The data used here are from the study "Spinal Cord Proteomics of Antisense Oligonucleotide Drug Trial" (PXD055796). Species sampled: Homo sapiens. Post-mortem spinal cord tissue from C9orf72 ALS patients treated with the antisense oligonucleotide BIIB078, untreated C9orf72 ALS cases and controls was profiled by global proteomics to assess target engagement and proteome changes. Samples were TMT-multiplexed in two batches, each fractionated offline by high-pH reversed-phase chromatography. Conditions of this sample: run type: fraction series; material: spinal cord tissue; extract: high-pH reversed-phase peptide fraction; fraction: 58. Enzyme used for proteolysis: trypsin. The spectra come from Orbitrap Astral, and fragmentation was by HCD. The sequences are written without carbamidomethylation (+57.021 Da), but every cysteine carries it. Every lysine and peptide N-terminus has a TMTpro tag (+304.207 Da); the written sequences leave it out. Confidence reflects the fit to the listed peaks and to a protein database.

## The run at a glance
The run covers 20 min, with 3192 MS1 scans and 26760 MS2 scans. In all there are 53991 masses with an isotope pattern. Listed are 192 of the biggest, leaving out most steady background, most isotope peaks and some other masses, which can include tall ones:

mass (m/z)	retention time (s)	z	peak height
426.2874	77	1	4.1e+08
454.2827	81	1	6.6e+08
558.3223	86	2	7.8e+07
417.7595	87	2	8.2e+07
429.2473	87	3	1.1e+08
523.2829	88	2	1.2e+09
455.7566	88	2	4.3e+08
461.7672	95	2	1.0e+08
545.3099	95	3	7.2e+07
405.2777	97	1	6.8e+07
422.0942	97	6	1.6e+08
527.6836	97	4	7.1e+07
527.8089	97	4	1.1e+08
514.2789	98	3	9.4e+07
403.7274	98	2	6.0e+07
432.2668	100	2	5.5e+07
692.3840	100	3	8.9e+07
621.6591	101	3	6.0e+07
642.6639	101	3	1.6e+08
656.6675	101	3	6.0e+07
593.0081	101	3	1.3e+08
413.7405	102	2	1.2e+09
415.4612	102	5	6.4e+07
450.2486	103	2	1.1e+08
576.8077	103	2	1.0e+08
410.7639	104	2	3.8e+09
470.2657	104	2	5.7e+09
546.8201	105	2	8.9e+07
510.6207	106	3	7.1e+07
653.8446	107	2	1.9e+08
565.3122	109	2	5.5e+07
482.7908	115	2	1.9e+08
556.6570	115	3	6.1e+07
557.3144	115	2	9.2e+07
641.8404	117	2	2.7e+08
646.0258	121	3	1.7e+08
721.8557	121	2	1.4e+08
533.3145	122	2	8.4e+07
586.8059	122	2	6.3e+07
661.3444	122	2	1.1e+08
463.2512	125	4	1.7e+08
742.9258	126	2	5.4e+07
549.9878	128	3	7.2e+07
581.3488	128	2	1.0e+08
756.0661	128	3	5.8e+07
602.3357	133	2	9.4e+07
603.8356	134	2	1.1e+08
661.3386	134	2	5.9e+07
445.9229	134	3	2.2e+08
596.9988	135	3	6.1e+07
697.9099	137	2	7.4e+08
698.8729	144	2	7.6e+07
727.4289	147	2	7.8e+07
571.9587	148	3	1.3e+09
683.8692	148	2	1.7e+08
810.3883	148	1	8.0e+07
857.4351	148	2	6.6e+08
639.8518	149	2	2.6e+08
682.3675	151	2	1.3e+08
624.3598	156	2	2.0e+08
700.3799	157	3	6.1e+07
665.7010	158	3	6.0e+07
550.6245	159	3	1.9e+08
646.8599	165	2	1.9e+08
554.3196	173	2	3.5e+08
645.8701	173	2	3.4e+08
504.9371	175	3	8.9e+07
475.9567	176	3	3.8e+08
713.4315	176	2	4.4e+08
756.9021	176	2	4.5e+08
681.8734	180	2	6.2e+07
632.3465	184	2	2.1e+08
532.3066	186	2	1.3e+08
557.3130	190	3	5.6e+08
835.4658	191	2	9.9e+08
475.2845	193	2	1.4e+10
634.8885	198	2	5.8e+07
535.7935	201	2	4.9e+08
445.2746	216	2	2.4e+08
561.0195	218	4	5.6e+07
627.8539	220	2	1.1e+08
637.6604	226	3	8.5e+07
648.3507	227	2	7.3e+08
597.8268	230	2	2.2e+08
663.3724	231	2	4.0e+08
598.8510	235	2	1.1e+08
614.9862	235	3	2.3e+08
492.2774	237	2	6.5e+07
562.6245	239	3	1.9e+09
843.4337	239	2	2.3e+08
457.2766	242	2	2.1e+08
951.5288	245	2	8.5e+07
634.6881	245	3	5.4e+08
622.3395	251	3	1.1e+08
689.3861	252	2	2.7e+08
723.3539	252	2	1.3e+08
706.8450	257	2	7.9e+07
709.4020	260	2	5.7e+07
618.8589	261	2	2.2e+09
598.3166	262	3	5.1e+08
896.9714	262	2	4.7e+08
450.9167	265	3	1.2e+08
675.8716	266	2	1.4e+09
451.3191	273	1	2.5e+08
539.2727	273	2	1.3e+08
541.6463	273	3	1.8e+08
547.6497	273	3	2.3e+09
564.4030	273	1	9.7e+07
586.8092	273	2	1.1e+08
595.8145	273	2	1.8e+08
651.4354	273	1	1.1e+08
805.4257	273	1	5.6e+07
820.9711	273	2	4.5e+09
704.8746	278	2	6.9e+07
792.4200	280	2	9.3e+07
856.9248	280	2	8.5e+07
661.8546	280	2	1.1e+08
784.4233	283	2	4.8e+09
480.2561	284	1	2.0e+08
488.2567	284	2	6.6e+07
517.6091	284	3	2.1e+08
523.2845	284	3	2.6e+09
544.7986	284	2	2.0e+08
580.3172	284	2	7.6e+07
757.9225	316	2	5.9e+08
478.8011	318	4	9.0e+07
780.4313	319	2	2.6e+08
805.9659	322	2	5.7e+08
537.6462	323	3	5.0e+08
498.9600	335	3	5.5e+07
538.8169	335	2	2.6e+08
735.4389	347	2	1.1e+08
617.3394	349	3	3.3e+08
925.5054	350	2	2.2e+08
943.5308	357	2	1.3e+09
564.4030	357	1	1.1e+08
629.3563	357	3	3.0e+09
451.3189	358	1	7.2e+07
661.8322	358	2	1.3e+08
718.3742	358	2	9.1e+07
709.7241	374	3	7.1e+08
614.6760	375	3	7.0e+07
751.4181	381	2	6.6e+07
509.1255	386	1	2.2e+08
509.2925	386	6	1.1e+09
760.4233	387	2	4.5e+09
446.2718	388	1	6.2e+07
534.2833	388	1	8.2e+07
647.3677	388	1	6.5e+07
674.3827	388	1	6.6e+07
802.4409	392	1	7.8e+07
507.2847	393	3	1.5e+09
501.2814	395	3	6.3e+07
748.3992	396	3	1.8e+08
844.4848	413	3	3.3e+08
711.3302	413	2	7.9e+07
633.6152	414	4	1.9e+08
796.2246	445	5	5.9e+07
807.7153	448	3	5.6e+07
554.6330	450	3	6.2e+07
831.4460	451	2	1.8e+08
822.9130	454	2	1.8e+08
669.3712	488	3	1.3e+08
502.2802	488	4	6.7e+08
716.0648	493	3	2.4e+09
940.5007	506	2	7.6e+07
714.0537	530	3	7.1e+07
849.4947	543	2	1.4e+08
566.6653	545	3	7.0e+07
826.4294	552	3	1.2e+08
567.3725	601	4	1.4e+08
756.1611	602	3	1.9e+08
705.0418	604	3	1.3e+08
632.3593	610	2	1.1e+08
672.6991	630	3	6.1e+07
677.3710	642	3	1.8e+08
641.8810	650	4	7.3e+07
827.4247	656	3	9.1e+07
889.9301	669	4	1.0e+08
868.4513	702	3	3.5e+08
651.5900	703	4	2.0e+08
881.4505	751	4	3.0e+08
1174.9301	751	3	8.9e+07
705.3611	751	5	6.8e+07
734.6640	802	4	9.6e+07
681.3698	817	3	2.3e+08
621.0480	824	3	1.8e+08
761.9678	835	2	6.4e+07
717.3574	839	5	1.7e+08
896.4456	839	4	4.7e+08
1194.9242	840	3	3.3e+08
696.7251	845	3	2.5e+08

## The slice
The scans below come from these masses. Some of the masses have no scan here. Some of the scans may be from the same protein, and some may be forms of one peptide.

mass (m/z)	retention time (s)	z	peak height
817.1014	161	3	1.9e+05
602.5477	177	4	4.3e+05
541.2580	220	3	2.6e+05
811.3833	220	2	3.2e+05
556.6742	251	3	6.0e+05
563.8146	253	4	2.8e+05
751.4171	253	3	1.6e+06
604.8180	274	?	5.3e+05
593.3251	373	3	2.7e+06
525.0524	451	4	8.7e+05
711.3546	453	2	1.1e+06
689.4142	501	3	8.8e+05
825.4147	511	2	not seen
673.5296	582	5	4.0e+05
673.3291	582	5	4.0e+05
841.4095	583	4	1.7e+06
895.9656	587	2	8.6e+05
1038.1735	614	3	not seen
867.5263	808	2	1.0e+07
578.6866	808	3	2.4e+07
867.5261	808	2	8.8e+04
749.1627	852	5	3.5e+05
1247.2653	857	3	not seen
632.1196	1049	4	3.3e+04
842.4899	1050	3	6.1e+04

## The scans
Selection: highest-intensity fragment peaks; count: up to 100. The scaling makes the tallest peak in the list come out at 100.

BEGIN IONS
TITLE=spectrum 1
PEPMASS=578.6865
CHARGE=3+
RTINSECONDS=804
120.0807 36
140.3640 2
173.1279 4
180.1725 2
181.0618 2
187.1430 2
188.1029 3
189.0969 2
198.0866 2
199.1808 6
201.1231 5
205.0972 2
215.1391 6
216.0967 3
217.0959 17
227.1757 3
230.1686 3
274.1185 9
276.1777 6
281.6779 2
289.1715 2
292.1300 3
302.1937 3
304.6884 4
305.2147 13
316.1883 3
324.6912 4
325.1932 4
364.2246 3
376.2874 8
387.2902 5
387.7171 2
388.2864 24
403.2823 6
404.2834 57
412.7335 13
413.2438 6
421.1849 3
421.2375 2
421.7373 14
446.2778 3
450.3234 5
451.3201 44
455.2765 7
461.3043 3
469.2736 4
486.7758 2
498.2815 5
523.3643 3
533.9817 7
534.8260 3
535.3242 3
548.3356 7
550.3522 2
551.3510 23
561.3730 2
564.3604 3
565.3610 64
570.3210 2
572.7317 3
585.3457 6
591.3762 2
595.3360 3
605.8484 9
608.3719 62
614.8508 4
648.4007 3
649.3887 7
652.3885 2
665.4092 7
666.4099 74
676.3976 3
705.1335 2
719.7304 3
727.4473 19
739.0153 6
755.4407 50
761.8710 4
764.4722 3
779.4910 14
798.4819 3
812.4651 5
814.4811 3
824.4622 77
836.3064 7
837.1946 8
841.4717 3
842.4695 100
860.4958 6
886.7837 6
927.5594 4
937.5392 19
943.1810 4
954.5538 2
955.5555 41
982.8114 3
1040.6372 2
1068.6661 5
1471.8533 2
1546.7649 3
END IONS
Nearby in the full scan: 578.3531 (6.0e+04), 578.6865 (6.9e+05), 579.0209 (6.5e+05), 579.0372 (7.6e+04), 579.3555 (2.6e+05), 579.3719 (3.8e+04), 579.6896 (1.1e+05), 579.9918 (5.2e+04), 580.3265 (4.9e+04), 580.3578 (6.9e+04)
Fragment assignments: 120.0807 F immonium; 173.1279 internal SL-CO; 187.1430 internal IT-CO; 188.1029 internal TN-CO; 198.0866 internal TN-H2O; 199.1808 internal LI-CO; 201.1231 internal SL; 205.0972 internal FG; 215.1391 internal IT; 216.0967 internal TN; 227.1757 internal LI; 274.1185 internal GFS-H2O; 292.1300 internal GFS; 305.2147 cleaved tag; 325.1932 y3-NH3^2; 376.2874 a1; 404.2834 b1; 451.3201 y1; 548.3356 y2-NH3; 551.3510 b2; 565.3610 y2; 608.3719 b3; 648.4007 y3-H2O; 649.3887 y3-NH3; 666.4099 y3; 727.4473 a4; 755.4407 b4; 779.4910 y4; 814.4811 a5; 824.4622 b5-H2O; 842.4695 b5; 927.5594 a6; 937.5392 b6-H2O; 955.5555 b6
Matches:
* VFGFSLITNK (99%)

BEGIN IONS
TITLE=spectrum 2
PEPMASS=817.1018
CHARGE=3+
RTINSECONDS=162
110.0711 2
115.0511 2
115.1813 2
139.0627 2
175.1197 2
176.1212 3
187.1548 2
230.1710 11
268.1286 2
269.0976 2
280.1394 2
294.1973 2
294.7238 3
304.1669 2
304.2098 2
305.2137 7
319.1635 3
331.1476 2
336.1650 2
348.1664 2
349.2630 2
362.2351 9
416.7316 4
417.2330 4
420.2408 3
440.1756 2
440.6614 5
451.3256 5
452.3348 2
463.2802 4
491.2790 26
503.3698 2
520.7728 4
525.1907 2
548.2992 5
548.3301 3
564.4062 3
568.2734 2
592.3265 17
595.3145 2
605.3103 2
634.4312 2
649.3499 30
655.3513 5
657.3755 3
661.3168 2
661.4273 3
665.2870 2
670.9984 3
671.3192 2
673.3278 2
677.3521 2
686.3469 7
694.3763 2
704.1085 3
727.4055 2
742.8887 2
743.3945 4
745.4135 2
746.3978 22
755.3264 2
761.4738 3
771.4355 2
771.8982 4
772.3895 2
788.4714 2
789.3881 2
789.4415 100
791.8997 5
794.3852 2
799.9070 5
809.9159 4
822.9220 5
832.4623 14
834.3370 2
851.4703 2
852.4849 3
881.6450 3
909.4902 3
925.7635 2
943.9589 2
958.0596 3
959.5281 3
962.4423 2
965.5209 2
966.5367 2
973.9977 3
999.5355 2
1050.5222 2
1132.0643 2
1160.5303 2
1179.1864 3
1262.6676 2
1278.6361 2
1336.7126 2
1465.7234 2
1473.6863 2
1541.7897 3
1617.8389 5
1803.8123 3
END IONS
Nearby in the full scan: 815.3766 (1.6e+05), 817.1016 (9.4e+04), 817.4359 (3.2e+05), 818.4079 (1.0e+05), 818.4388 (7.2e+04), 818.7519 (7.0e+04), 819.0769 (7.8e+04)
Fragment assignments: 305.2137 cleaved tag; 416.7316 b4^2; 417.2330 y5-H2O^2; 451.3256 y1; 548.2992 b7-H2O^2; 564.4062 y2; 661.4273 y3-H2O; 677.3521 b10-H2O^2; 686.3469 b10^2; 742.8887 b11^2; 799.9070 b13^2; 832.4623 b4; 851.4703 y5; 965.5209 y7; 999.5355 b6-NH3; 1262.6676 y10-NH3; 1336.7126 y11; 1541.7897 b12; 1617.8389 y14
Matches:
* RQQDPSPGSNLGGGDDLK (90%)

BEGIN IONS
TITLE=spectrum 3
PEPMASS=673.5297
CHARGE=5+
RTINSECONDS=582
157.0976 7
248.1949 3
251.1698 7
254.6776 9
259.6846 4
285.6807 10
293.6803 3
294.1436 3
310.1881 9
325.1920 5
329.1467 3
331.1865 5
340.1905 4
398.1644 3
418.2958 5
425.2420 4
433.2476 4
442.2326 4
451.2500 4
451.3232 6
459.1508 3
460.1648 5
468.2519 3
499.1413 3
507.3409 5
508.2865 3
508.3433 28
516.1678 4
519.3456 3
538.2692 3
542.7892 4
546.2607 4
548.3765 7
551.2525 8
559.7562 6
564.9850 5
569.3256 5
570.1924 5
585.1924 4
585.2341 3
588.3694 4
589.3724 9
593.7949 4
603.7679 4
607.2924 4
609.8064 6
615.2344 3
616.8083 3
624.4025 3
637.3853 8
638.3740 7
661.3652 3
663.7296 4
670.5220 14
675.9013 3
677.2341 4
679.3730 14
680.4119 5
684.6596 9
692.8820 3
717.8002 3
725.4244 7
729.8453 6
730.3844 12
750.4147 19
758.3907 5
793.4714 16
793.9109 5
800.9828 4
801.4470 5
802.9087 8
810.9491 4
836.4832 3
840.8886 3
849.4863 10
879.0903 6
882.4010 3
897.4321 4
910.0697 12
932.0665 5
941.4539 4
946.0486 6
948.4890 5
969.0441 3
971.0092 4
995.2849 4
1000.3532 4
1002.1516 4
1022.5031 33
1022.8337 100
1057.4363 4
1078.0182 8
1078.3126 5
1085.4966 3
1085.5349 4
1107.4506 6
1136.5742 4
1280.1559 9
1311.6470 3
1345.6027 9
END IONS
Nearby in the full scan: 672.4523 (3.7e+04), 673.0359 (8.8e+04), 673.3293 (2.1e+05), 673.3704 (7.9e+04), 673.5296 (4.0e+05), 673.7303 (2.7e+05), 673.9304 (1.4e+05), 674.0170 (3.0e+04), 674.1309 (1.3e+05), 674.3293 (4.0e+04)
Fragment assignments: 254.6776 y2^2; 310.1881 y3-H2O^2; 329.1467 internal NDV; 418.2958 b1; 451.3232 y1; 460.1648 internal QESD; 508.3433 y2; 519.3456 b2; 637.3853 y3; 661.3652 b3-H2O; 679.3730 b3; 750.4147 b4; 793.4714 y5; 849.4863 b5; 941.4539 y15-H2O^2; 1311.6470 y10
Matches:
* LTCAVGDGGNDVSMIQESDCGVGVEGK picked at isotope +1 (90%)

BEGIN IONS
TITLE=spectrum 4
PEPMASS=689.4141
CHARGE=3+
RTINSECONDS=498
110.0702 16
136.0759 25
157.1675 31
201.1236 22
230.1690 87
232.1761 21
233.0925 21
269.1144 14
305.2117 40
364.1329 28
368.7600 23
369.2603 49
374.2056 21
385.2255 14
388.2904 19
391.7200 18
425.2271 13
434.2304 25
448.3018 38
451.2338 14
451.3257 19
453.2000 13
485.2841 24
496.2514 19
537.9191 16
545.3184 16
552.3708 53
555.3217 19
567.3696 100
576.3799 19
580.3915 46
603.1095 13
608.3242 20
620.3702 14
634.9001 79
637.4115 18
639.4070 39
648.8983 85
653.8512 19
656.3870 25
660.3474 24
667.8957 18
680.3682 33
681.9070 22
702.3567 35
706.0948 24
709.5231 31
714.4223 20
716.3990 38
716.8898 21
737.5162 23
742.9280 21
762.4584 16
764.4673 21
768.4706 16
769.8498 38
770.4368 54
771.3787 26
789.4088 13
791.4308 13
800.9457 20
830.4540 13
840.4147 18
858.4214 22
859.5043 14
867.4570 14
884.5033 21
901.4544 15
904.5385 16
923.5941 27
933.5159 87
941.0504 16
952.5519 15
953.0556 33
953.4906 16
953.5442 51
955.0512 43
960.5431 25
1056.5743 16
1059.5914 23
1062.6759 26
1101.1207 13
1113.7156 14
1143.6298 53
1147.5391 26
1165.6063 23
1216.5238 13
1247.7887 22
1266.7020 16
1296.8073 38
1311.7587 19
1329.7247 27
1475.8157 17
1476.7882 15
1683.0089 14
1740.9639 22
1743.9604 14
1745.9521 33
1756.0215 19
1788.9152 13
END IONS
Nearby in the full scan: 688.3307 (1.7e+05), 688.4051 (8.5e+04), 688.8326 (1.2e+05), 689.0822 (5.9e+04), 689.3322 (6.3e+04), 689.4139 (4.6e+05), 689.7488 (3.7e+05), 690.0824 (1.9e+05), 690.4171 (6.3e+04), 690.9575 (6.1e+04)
Fragment assignments: 136.0759 Y immonium; 305.2117 cleaved tag; 369.2603 b1^2; 374.2056 internal PLY; 451.3257 y1; 552.3708 y2; 567.3696 b4^2; 639.4070 y3; 648.8983 b5^2; 709.5231 a1; 714.4223 b6^2; 737.5162 b1; 770.4368 y4; 923.5941 b2; 933.5159 y5; 1143.6298 y7; 1296.8073 b5; 1329.7247 y8
Matches:
* KWPLYMSTK (99%)

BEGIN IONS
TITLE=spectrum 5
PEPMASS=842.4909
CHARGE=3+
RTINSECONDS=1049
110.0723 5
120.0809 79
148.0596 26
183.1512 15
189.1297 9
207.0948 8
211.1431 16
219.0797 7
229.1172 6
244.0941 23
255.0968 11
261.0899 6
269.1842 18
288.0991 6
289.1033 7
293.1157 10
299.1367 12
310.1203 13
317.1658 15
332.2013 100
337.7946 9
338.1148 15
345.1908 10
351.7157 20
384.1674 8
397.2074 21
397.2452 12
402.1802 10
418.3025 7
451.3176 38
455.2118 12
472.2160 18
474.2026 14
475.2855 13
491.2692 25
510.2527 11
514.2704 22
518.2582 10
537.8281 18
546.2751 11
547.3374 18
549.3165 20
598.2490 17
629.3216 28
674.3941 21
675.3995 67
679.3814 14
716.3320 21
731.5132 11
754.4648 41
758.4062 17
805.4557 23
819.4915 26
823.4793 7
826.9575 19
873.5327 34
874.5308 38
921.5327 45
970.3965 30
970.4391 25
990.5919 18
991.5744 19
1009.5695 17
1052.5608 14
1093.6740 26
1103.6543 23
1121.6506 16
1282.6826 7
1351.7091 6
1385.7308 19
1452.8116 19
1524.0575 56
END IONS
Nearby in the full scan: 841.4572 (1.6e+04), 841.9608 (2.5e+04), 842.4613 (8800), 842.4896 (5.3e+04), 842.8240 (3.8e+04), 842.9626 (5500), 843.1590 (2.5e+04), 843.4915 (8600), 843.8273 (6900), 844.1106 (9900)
Fragment assignments: 120.0809 F immonium; 332.2013 y3^2; 418.3025 b1; 451.3176 y1; 547.3374 b2; 549.3165 y2-NH3; 675.3995 b3; 873.5327 y5; 874.5308 y5 M+1; 921.5327 b5; 1103.6543 b7-H2O; 1121.6506 b7; 1452.8116 b10
Matches:
* LEQFVSILM[Oxidation]ASIPLPDK (99%)

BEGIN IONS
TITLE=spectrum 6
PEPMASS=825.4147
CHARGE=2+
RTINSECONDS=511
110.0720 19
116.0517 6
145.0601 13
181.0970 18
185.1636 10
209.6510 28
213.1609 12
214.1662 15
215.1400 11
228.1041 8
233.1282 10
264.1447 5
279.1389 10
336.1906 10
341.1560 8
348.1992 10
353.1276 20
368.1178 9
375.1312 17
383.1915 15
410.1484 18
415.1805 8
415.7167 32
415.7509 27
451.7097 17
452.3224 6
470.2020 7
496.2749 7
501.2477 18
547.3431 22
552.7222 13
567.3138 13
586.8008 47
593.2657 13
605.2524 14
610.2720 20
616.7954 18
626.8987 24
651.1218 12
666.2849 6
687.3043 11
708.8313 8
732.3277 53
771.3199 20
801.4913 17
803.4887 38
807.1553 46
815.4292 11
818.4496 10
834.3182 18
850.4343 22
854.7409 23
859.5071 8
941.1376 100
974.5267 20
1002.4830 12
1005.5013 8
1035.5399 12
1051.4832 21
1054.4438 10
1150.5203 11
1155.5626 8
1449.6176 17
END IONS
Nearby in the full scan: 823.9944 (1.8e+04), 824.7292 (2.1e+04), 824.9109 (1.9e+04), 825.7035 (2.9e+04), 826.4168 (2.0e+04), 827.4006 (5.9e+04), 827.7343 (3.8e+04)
Fragment assignments: no assignments
Matches: unknown

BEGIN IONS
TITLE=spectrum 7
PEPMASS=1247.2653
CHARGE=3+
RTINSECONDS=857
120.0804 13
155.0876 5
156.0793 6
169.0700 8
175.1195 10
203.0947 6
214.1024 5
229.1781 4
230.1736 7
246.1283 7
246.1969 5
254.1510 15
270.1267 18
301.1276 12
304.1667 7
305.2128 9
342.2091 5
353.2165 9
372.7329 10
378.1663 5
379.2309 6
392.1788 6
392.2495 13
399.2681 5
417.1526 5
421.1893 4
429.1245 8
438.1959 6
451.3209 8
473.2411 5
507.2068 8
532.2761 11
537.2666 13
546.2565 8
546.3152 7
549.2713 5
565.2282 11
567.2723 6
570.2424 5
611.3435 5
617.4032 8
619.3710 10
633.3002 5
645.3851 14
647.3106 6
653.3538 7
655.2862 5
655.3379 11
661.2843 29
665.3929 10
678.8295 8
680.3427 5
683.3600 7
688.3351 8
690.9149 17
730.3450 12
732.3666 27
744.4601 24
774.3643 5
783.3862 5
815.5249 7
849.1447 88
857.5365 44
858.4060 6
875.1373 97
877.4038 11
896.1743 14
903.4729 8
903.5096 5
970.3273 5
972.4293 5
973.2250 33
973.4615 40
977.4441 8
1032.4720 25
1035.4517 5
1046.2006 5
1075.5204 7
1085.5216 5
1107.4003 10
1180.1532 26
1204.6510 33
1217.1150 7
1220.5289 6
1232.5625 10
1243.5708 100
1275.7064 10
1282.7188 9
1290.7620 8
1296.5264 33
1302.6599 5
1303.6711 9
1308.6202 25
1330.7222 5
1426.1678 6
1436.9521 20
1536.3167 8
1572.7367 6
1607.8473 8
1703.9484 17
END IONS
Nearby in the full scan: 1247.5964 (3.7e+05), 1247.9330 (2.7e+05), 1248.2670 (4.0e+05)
Fragment assignments: 120.0804 F immonium; 175.1195 y1; 254.1510 internal PGV; 304.1667 y2; 305.2128 cleaved tag; 353.2165 internal PGVV; 392.1788 internal YDL; 392.2495 b1; 421.1893 internal LFC; 507.2068 internal YDLD; 532.2761 y4; 546.2565 internal PGYDL; 546.3152 b3; 645.3851 b4; 661.2843 internal PGYDLD; 678.8295 y11^2; 732.3666 y6; 744.4601 b5; 857.5365 b6; 877.4038 y7-H2O; 1032.4720 y8; 1243.5708 y10; 1303.6711 b10
Matches:
* SPGVVISDDEPGYDLDLFCIPNHYAEDLER (90%)

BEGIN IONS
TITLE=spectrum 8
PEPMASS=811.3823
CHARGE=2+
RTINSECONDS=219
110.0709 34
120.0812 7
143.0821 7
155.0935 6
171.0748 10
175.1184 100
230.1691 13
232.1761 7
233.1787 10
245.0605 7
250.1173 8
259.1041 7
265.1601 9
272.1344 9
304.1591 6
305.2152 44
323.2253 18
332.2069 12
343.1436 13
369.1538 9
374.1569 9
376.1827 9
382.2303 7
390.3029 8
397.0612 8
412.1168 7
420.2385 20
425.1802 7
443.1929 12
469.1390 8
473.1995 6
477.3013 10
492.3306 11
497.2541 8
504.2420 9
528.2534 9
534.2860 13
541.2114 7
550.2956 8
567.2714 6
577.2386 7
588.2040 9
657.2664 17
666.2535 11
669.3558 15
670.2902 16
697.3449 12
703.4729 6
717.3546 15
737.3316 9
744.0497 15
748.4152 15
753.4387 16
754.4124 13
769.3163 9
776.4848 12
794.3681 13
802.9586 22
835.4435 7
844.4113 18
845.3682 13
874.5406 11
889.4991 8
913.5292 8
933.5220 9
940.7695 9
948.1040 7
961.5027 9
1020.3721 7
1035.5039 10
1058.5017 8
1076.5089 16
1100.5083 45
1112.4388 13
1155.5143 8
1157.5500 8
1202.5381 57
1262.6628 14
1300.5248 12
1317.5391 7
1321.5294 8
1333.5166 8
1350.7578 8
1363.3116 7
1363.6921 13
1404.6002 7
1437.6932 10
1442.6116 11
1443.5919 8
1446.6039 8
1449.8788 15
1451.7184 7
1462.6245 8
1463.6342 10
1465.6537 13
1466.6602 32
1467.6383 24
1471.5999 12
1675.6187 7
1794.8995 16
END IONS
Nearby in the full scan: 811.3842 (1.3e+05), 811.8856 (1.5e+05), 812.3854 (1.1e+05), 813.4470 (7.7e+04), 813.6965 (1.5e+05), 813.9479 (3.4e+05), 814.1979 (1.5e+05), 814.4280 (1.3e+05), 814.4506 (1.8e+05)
Fragment assignments: 120.0812 F immonium; 175.1184 y1; 304.1591 y2; 305.2152 cleaved tag; 420.2385 b1; 425.1802 internal NYF; 473.1995 internal TQNE; 528.2534 y4-H2O; 534.2860 b2; 669.3558 a3; 697.3449 b3; 844.4113 b4; 1058.5017 b6-H2O; 1076.5089 b6; 1202.5381 y9
Matches:
* DNYFMTQNER (99%)

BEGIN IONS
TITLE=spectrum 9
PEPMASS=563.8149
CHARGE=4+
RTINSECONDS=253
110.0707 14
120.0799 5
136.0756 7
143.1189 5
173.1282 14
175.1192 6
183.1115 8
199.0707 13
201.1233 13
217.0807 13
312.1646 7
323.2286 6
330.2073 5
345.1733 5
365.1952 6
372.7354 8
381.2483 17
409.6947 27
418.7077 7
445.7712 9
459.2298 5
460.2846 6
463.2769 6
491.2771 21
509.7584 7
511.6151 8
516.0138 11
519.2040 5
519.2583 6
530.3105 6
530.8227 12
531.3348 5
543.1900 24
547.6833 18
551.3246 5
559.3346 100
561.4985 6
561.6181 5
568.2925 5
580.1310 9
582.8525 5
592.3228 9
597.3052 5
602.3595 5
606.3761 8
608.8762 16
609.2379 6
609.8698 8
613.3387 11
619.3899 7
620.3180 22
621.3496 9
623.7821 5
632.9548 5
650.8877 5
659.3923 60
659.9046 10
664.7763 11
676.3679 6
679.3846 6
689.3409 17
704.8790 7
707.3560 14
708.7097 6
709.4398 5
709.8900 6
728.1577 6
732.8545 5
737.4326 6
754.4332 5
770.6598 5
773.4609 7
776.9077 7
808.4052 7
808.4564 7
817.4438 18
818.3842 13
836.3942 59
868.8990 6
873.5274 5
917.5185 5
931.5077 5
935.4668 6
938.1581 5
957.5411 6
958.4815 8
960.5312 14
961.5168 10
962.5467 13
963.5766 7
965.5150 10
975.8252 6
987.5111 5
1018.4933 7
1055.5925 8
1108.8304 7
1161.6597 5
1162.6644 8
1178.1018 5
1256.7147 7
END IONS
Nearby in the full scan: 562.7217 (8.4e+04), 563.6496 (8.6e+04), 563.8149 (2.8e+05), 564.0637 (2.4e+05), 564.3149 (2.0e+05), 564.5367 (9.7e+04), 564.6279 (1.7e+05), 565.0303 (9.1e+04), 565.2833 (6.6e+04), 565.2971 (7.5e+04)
Fragment assignments: 173.1282 internal VT-CO; 183.1115 internal VT-H2O; 199.0707 internal ES-H2O; 201.1233 internal VT; 217.0807 internal ES; 372.7354 y4-NH3^2; 381.2483 y4^2; 445.7712 y5^2; 463.2769 a2; 491.2771 b2; 530.8227 y7^2; 559.3346 y8^2; 592.3228 a3; 608.8762 y9^2; 620.3180 b3; 650.8877 y10-NH3^2; 659.3923 y10^2; 689.3409 b4-H2O; 707.3560 b4; 808.4564 y13-NH3^2; 818.3842 b5-H2O; 836.3942 b5; 935.4668 b6; 1018.4933 b7-H2O
Matches:
* GEESEVTVGGLEPGRK (99%)

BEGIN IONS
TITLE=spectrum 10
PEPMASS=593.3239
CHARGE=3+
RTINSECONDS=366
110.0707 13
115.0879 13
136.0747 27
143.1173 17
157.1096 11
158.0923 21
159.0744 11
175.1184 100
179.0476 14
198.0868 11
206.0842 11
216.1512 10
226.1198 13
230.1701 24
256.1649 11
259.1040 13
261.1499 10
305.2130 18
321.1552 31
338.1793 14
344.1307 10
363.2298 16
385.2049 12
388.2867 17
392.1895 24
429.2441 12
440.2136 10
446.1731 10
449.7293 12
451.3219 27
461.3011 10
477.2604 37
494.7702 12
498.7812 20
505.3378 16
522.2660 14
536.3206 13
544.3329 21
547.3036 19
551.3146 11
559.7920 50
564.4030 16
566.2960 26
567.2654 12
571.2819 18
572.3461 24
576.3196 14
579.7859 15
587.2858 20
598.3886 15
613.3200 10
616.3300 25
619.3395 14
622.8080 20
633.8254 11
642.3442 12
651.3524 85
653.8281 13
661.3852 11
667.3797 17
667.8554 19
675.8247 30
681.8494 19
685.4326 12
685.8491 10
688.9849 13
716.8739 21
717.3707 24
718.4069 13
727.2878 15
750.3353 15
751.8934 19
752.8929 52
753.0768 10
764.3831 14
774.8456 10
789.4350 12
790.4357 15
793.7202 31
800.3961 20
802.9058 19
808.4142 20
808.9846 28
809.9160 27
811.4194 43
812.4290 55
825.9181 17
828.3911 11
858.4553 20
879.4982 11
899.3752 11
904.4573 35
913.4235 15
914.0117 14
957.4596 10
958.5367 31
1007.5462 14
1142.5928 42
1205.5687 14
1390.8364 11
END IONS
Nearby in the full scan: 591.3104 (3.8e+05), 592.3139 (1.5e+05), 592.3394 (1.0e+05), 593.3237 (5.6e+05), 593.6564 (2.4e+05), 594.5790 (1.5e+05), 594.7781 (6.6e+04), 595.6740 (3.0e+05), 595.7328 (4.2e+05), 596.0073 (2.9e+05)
Fragment assignments: 157.1096 y1-H2O; 158.0923 y1-NH3; 175.1184 y1; 305.2130 cleaved tag; 429.2441 b6-NH3^2; 477.2604 b2; 522.2660 y9-NH3^2; 547.3036 y5; 559.7920 b8^2; 616.3300 b9^2; 619.3395 b4; 642.3442 y12-H2O^2; 651.3524 y12^2; 681.8494 b10^2; 717.3707 b11^2; 718.4069 b5; 752.8929 b12^2; 789.4350 y7; 904.4573 y8; 1142.5928 y10-NH3
Matches:
* GDAAVRDELMAAVR (99%)

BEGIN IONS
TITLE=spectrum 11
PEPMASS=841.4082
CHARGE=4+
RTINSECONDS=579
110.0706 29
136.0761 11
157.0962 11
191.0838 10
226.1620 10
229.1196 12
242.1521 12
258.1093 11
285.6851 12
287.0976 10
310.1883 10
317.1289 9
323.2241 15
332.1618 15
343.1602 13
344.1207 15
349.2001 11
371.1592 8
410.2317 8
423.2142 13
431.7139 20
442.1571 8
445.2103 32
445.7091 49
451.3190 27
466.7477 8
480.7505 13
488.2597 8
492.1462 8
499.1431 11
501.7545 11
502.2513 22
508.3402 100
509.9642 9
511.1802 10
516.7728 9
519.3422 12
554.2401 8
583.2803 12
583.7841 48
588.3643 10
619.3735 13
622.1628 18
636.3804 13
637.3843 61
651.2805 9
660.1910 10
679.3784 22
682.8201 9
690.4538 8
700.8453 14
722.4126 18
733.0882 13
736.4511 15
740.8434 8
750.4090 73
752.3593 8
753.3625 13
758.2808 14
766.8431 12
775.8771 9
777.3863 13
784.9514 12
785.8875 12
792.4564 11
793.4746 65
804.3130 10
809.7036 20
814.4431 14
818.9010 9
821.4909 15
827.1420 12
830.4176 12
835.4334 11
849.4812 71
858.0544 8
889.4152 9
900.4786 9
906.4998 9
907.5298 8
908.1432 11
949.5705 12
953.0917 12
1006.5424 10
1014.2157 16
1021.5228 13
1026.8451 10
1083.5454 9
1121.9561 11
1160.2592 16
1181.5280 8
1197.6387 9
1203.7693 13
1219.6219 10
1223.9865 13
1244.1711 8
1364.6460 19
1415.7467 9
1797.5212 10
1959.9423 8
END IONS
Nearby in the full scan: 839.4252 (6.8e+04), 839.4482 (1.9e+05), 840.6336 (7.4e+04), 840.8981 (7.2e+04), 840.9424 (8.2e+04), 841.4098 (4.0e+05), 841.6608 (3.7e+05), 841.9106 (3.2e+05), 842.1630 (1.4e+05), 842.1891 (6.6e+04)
Fragment assignments: 226.1620 y1^2; 287.0976 internal GND; 310.1883 y3-H2O^2; 317.1289 internal CGV; 332.1618 internal SMI; 343.1602 internal AVGD; 344.1207 internal DGGN; 451.3190 y1; 508.3402 y2; 519.3422 b2; 619.3735 y3-H2O; 637.3843 y3; 679.3784 b3; 722.4126 a4; 736.4511 y4; 750.4090 b4; 775.8771 y12-H2O^2; 793.4746 y5; 821.4909 a5; 849.4812 b5; 906.4998 b6; 949.5705 y7; 1021.5228 b7; 1364.6460 b11
Matches:
* LTCAVGDGGNDVSMIQESDCGVGVEGK (99%)

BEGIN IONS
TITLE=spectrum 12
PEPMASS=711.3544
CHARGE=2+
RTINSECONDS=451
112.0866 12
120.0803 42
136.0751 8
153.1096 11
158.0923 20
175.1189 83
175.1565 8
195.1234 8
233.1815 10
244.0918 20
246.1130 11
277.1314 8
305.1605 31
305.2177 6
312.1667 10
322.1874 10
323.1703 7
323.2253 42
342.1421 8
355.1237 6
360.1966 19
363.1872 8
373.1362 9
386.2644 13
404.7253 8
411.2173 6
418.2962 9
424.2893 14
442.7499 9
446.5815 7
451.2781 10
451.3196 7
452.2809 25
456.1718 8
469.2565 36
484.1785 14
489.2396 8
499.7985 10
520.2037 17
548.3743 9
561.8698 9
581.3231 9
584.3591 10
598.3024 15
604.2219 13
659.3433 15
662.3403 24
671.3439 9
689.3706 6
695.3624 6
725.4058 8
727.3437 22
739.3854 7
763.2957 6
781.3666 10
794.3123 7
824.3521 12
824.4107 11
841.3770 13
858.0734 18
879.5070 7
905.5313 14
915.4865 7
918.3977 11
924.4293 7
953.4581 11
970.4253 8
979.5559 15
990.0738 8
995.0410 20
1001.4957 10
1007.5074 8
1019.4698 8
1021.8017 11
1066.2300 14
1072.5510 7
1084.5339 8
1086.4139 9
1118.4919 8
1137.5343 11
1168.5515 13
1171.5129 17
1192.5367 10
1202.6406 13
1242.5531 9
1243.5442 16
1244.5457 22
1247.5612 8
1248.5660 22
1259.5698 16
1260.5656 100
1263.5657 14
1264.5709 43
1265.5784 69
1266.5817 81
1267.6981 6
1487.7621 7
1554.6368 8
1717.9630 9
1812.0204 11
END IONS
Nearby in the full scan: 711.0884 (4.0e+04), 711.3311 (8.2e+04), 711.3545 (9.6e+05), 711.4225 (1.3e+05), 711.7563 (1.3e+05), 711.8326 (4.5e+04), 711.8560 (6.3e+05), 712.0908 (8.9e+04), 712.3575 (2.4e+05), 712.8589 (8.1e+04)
Fragment assignments: 112.0866 R-NH3 immonium; 120.0803 F immonium; 158.0923 y1-NH3; 175.1189 y1; 305.1605 y2-NH3; 322.1874 y2; 355.1237 internal ENE-H2O; 373.1362 internal ENE; 424.2893 a1; 452.2809 b1; 469.2565 y3; 520.2037 internal NEEF; 581.3231 b2; 598.3024 y4; 695.3624 b3; 727.3437 y5; 824.3521 y6-NH3; 824.4107 b4; 841.3770 y6; 953.4581 b5; 970.4253 y7
Matches:
* FENEEFFR (99%)

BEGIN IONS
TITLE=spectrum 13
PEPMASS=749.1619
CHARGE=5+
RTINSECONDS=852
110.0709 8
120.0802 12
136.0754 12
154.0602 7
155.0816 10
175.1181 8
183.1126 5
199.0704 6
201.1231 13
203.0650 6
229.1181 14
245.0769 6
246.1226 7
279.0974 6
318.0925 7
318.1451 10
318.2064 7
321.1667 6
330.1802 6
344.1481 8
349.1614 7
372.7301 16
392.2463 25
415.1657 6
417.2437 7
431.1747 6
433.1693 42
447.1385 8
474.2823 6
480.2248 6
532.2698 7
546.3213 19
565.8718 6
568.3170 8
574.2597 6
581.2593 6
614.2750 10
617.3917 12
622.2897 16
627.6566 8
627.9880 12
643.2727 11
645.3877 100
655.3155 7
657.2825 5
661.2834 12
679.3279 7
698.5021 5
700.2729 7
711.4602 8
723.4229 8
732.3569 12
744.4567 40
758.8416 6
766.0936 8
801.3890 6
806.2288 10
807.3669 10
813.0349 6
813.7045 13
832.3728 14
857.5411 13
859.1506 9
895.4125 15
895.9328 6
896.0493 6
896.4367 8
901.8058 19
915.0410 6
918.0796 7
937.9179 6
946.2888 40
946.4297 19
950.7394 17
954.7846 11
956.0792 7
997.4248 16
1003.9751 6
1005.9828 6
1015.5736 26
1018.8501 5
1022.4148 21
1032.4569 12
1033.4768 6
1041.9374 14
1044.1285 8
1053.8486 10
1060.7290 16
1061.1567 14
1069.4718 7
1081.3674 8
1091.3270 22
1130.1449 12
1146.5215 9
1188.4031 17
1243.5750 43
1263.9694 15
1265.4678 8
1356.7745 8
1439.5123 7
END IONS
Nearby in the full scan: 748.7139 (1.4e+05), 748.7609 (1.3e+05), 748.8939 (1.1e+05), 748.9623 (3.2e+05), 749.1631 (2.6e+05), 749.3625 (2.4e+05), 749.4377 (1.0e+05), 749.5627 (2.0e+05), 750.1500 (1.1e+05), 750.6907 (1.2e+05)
Fragment assignments: 110.0709 H immonium; 120.0802 F immonium; 136.0754 Y immonium; 175.1181 y1; 318.0925 internal SDD; 318.1451 internal PGY; 349.1614 internal PNH; 392.2463 b1; 417.2437 y3; 431.1747 internal ISDD; 433.1693 internal PGYD; 532.2698 y4; 546.3213 b3; 617.3917 a4; 622.2897 y10^2; 645.3877 b4; 661.2834 internal PGYDLD; 732.3569 y6; 744.4567 b5; 758.8416 y12^2; 813.0349 y20^3; 832.3728 y13^2; 857.5411 b6; 895.4125 y7; 937.9179 y15-NH3^2; 946.4297 y15^2; 1032.4569 y8; 1146.5215 y9; 1243.5750 y10
Matches:
* SPGVVISDDEPGYDLDLFCIPNHYAEDLER picked at isotope +2 (99%)

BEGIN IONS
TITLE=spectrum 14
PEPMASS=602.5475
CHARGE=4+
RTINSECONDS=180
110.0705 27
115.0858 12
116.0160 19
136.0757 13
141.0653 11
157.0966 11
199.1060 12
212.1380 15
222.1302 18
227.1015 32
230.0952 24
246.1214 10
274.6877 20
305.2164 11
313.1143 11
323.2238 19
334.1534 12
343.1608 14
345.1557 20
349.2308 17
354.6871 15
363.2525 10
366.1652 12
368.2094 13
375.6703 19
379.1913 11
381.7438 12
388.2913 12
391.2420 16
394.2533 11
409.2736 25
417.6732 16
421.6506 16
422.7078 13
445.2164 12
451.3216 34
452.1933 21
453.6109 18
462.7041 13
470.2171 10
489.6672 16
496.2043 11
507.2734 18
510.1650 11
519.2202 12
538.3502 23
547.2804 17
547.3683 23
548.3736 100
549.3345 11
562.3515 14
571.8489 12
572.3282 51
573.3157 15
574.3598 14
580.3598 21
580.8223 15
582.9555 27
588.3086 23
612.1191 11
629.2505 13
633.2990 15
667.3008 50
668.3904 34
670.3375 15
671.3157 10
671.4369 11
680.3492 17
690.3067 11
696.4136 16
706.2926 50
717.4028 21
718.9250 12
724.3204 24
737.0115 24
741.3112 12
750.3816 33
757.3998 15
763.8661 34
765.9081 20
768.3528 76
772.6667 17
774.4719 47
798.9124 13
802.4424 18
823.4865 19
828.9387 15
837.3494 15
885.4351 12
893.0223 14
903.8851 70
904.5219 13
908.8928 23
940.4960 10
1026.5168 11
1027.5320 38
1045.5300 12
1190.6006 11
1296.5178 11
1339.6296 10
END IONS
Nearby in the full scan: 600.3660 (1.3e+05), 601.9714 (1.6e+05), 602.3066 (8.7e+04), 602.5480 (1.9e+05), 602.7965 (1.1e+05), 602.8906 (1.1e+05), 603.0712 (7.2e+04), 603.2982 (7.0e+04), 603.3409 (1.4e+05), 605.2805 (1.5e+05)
Fragment assignments: 274.6877 y2^2; 305.2164 cleaved tag; 451.3216 y1; 548.3736 y2; 667.3008 b3; 768.3528 b4; 774.4719 y4
Matches:
* SCDTPPPCPRCPEPK picked at isotope +1 (40%)

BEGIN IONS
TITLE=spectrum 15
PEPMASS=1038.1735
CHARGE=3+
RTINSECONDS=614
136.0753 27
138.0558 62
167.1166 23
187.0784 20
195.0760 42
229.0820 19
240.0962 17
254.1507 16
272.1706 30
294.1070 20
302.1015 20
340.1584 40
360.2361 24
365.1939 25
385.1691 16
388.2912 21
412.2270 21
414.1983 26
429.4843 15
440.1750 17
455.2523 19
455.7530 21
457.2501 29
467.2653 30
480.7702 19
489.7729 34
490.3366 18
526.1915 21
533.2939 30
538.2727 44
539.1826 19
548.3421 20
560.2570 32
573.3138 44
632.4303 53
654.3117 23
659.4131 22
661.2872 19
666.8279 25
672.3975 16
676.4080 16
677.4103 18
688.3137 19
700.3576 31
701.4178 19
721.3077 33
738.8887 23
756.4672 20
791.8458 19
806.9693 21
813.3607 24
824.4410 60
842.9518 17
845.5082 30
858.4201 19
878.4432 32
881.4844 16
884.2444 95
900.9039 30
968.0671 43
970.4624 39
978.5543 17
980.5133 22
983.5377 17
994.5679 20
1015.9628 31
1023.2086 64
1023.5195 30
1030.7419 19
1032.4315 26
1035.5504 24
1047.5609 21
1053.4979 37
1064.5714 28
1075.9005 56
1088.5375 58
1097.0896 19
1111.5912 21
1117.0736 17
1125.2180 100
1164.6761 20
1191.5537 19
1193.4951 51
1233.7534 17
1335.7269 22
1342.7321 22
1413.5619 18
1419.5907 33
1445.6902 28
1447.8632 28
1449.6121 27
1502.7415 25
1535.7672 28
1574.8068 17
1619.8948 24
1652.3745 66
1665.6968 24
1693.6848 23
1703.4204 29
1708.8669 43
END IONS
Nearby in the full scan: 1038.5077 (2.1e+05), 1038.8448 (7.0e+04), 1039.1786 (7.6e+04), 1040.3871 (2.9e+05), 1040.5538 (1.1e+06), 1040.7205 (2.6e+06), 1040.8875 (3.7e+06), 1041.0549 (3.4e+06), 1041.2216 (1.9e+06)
Fragment assignments: 272.1706 y2; 457.2501 y4; 632.4303 b3; 845.5082 b6-H2O; 978.5543 b7; 1015.9628 y20-NH3^2; 1032.4315 y9; 1047.5609 b8-H2O; 1449.6121 y14; 1665.6968 y16
Matches:
* LTLSGSDSVILGDTTTSGASDEEDGQPR (90%)

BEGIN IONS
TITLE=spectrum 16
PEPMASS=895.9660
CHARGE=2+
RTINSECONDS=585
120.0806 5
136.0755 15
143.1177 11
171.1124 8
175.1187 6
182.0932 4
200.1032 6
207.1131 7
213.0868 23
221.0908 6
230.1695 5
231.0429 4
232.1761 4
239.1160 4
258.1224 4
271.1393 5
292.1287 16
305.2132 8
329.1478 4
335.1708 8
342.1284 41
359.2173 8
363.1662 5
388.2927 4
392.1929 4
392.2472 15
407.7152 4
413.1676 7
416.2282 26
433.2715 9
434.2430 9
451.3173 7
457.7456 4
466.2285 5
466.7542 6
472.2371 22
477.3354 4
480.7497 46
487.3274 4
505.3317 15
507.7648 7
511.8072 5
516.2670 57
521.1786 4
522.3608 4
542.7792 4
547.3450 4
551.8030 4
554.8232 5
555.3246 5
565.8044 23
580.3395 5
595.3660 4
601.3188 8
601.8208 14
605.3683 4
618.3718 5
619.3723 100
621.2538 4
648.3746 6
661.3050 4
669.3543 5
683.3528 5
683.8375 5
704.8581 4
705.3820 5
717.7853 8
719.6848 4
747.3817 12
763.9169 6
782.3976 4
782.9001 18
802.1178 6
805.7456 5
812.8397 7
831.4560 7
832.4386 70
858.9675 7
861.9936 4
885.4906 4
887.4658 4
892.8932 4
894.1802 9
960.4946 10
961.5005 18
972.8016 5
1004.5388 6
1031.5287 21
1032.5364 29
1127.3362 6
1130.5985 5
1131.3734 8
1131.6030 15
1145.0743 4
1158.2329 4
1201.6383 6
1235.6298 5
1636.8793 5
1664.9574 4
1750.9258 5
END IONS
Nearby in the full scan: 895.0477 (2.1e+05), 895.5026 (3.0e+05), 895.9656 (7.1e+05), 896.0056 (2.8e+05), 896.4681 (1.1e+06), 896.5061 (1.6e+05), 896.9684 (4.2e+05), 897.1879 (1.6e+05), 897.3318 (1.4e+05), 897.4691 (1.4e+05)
Fragment assignments: no assignments
Matches: no peptide assigned

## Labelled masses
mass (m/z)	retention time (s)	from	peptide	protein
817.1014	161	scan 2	RQQDPSPGSNLGGGDDLK	CBFB
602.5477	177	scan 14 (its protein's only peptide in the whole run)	SCDTPPPCPRCPEPK picked at isotope +1 (only a guess)	IGHG3, if the peptide is right (rests on one peptide)
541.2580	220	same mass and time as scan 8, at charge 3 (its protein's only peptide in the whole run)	DNYFMTQNER	ACOX2 (rests on one peptide)
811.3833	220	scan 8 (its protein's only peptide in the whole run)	DNYFMTQNER	ACOX2 (rests on one peptide)
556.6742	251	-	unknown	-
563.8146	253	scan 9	GEESEVTVGGLEPGRK	TNXB
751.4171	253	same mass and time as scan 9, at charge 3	GEESEVTVGGLEPGRK	TNXB
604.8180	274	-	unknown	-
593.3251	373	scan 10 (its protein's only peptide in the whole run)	GDAAVRDELMAAVR	PSMD6 (rests on one peptide)
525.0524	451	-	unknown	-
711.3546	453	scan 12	FENEEFFR	CBFB (or a close relative)
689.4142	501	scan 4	KWPLYMSTK	IDH2
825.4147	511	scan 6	unknown	-
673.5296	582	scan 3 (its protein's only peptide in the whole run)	LTCAVGDGGNDVSMIQESDCGVGVEGK picked at isotope +1	ATP9A (rests on one peptide)
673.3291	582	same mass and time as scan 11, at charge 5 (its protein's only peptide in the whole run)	LTCAVGDGGNDVSMIQESDCGVGVEGK	ATP9A (rests on one peptide)
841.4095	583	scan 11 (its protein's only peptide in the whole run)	LTCAVGDGGNDVSMIQESDCGVGVEGK	ATP9A (rests on one peptide)
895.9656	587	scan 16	unknown	-
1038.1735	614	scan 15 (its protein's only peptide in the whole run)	LTLSGSDSVILGDTTTSGASDEEDGQPR	SERINC3 (rests on one peptide)
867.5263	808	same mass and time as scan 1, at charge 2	VFGFSLITNK	PNP
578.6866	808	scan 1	VFGFSLITNK	PNP
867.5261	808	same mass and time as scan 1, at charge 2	VFGFSLITNK	PNP
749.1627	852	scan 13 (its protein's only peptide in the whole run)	SPGVVISDDEPGYDLDLFCIPNHYAEDLER picked at isotope +2	HPRT1 (rests on one peptide)
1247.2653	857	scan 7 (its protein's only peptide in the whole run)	SPGVVISDDEPGYDLDLFCIPNHYAEDLER	HPRT1 (rests on one peptide)
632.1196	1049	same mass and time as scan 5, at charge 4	LEQFVSILM[Oxidation]ASIPLPDK	PNP
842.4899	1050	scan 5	LEQFVSILM[Oxidation]ASIPLPDK	PNP

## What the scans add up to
- Scans 1 and 5: 2 peptides of Purine nucleoside phosphorylase (PNP, P00491). These scans cover residues 235-244 and 271-287 of its 289 residues.
- Scans 2 and 12: 2 peptides of Isoform 2 of Core-binding factor subunit beta (CBFB, Q13951-2). These scans cover residues 12-19 and 168-185 of its 187 residues. 1 of the peptides could also come from a close relative.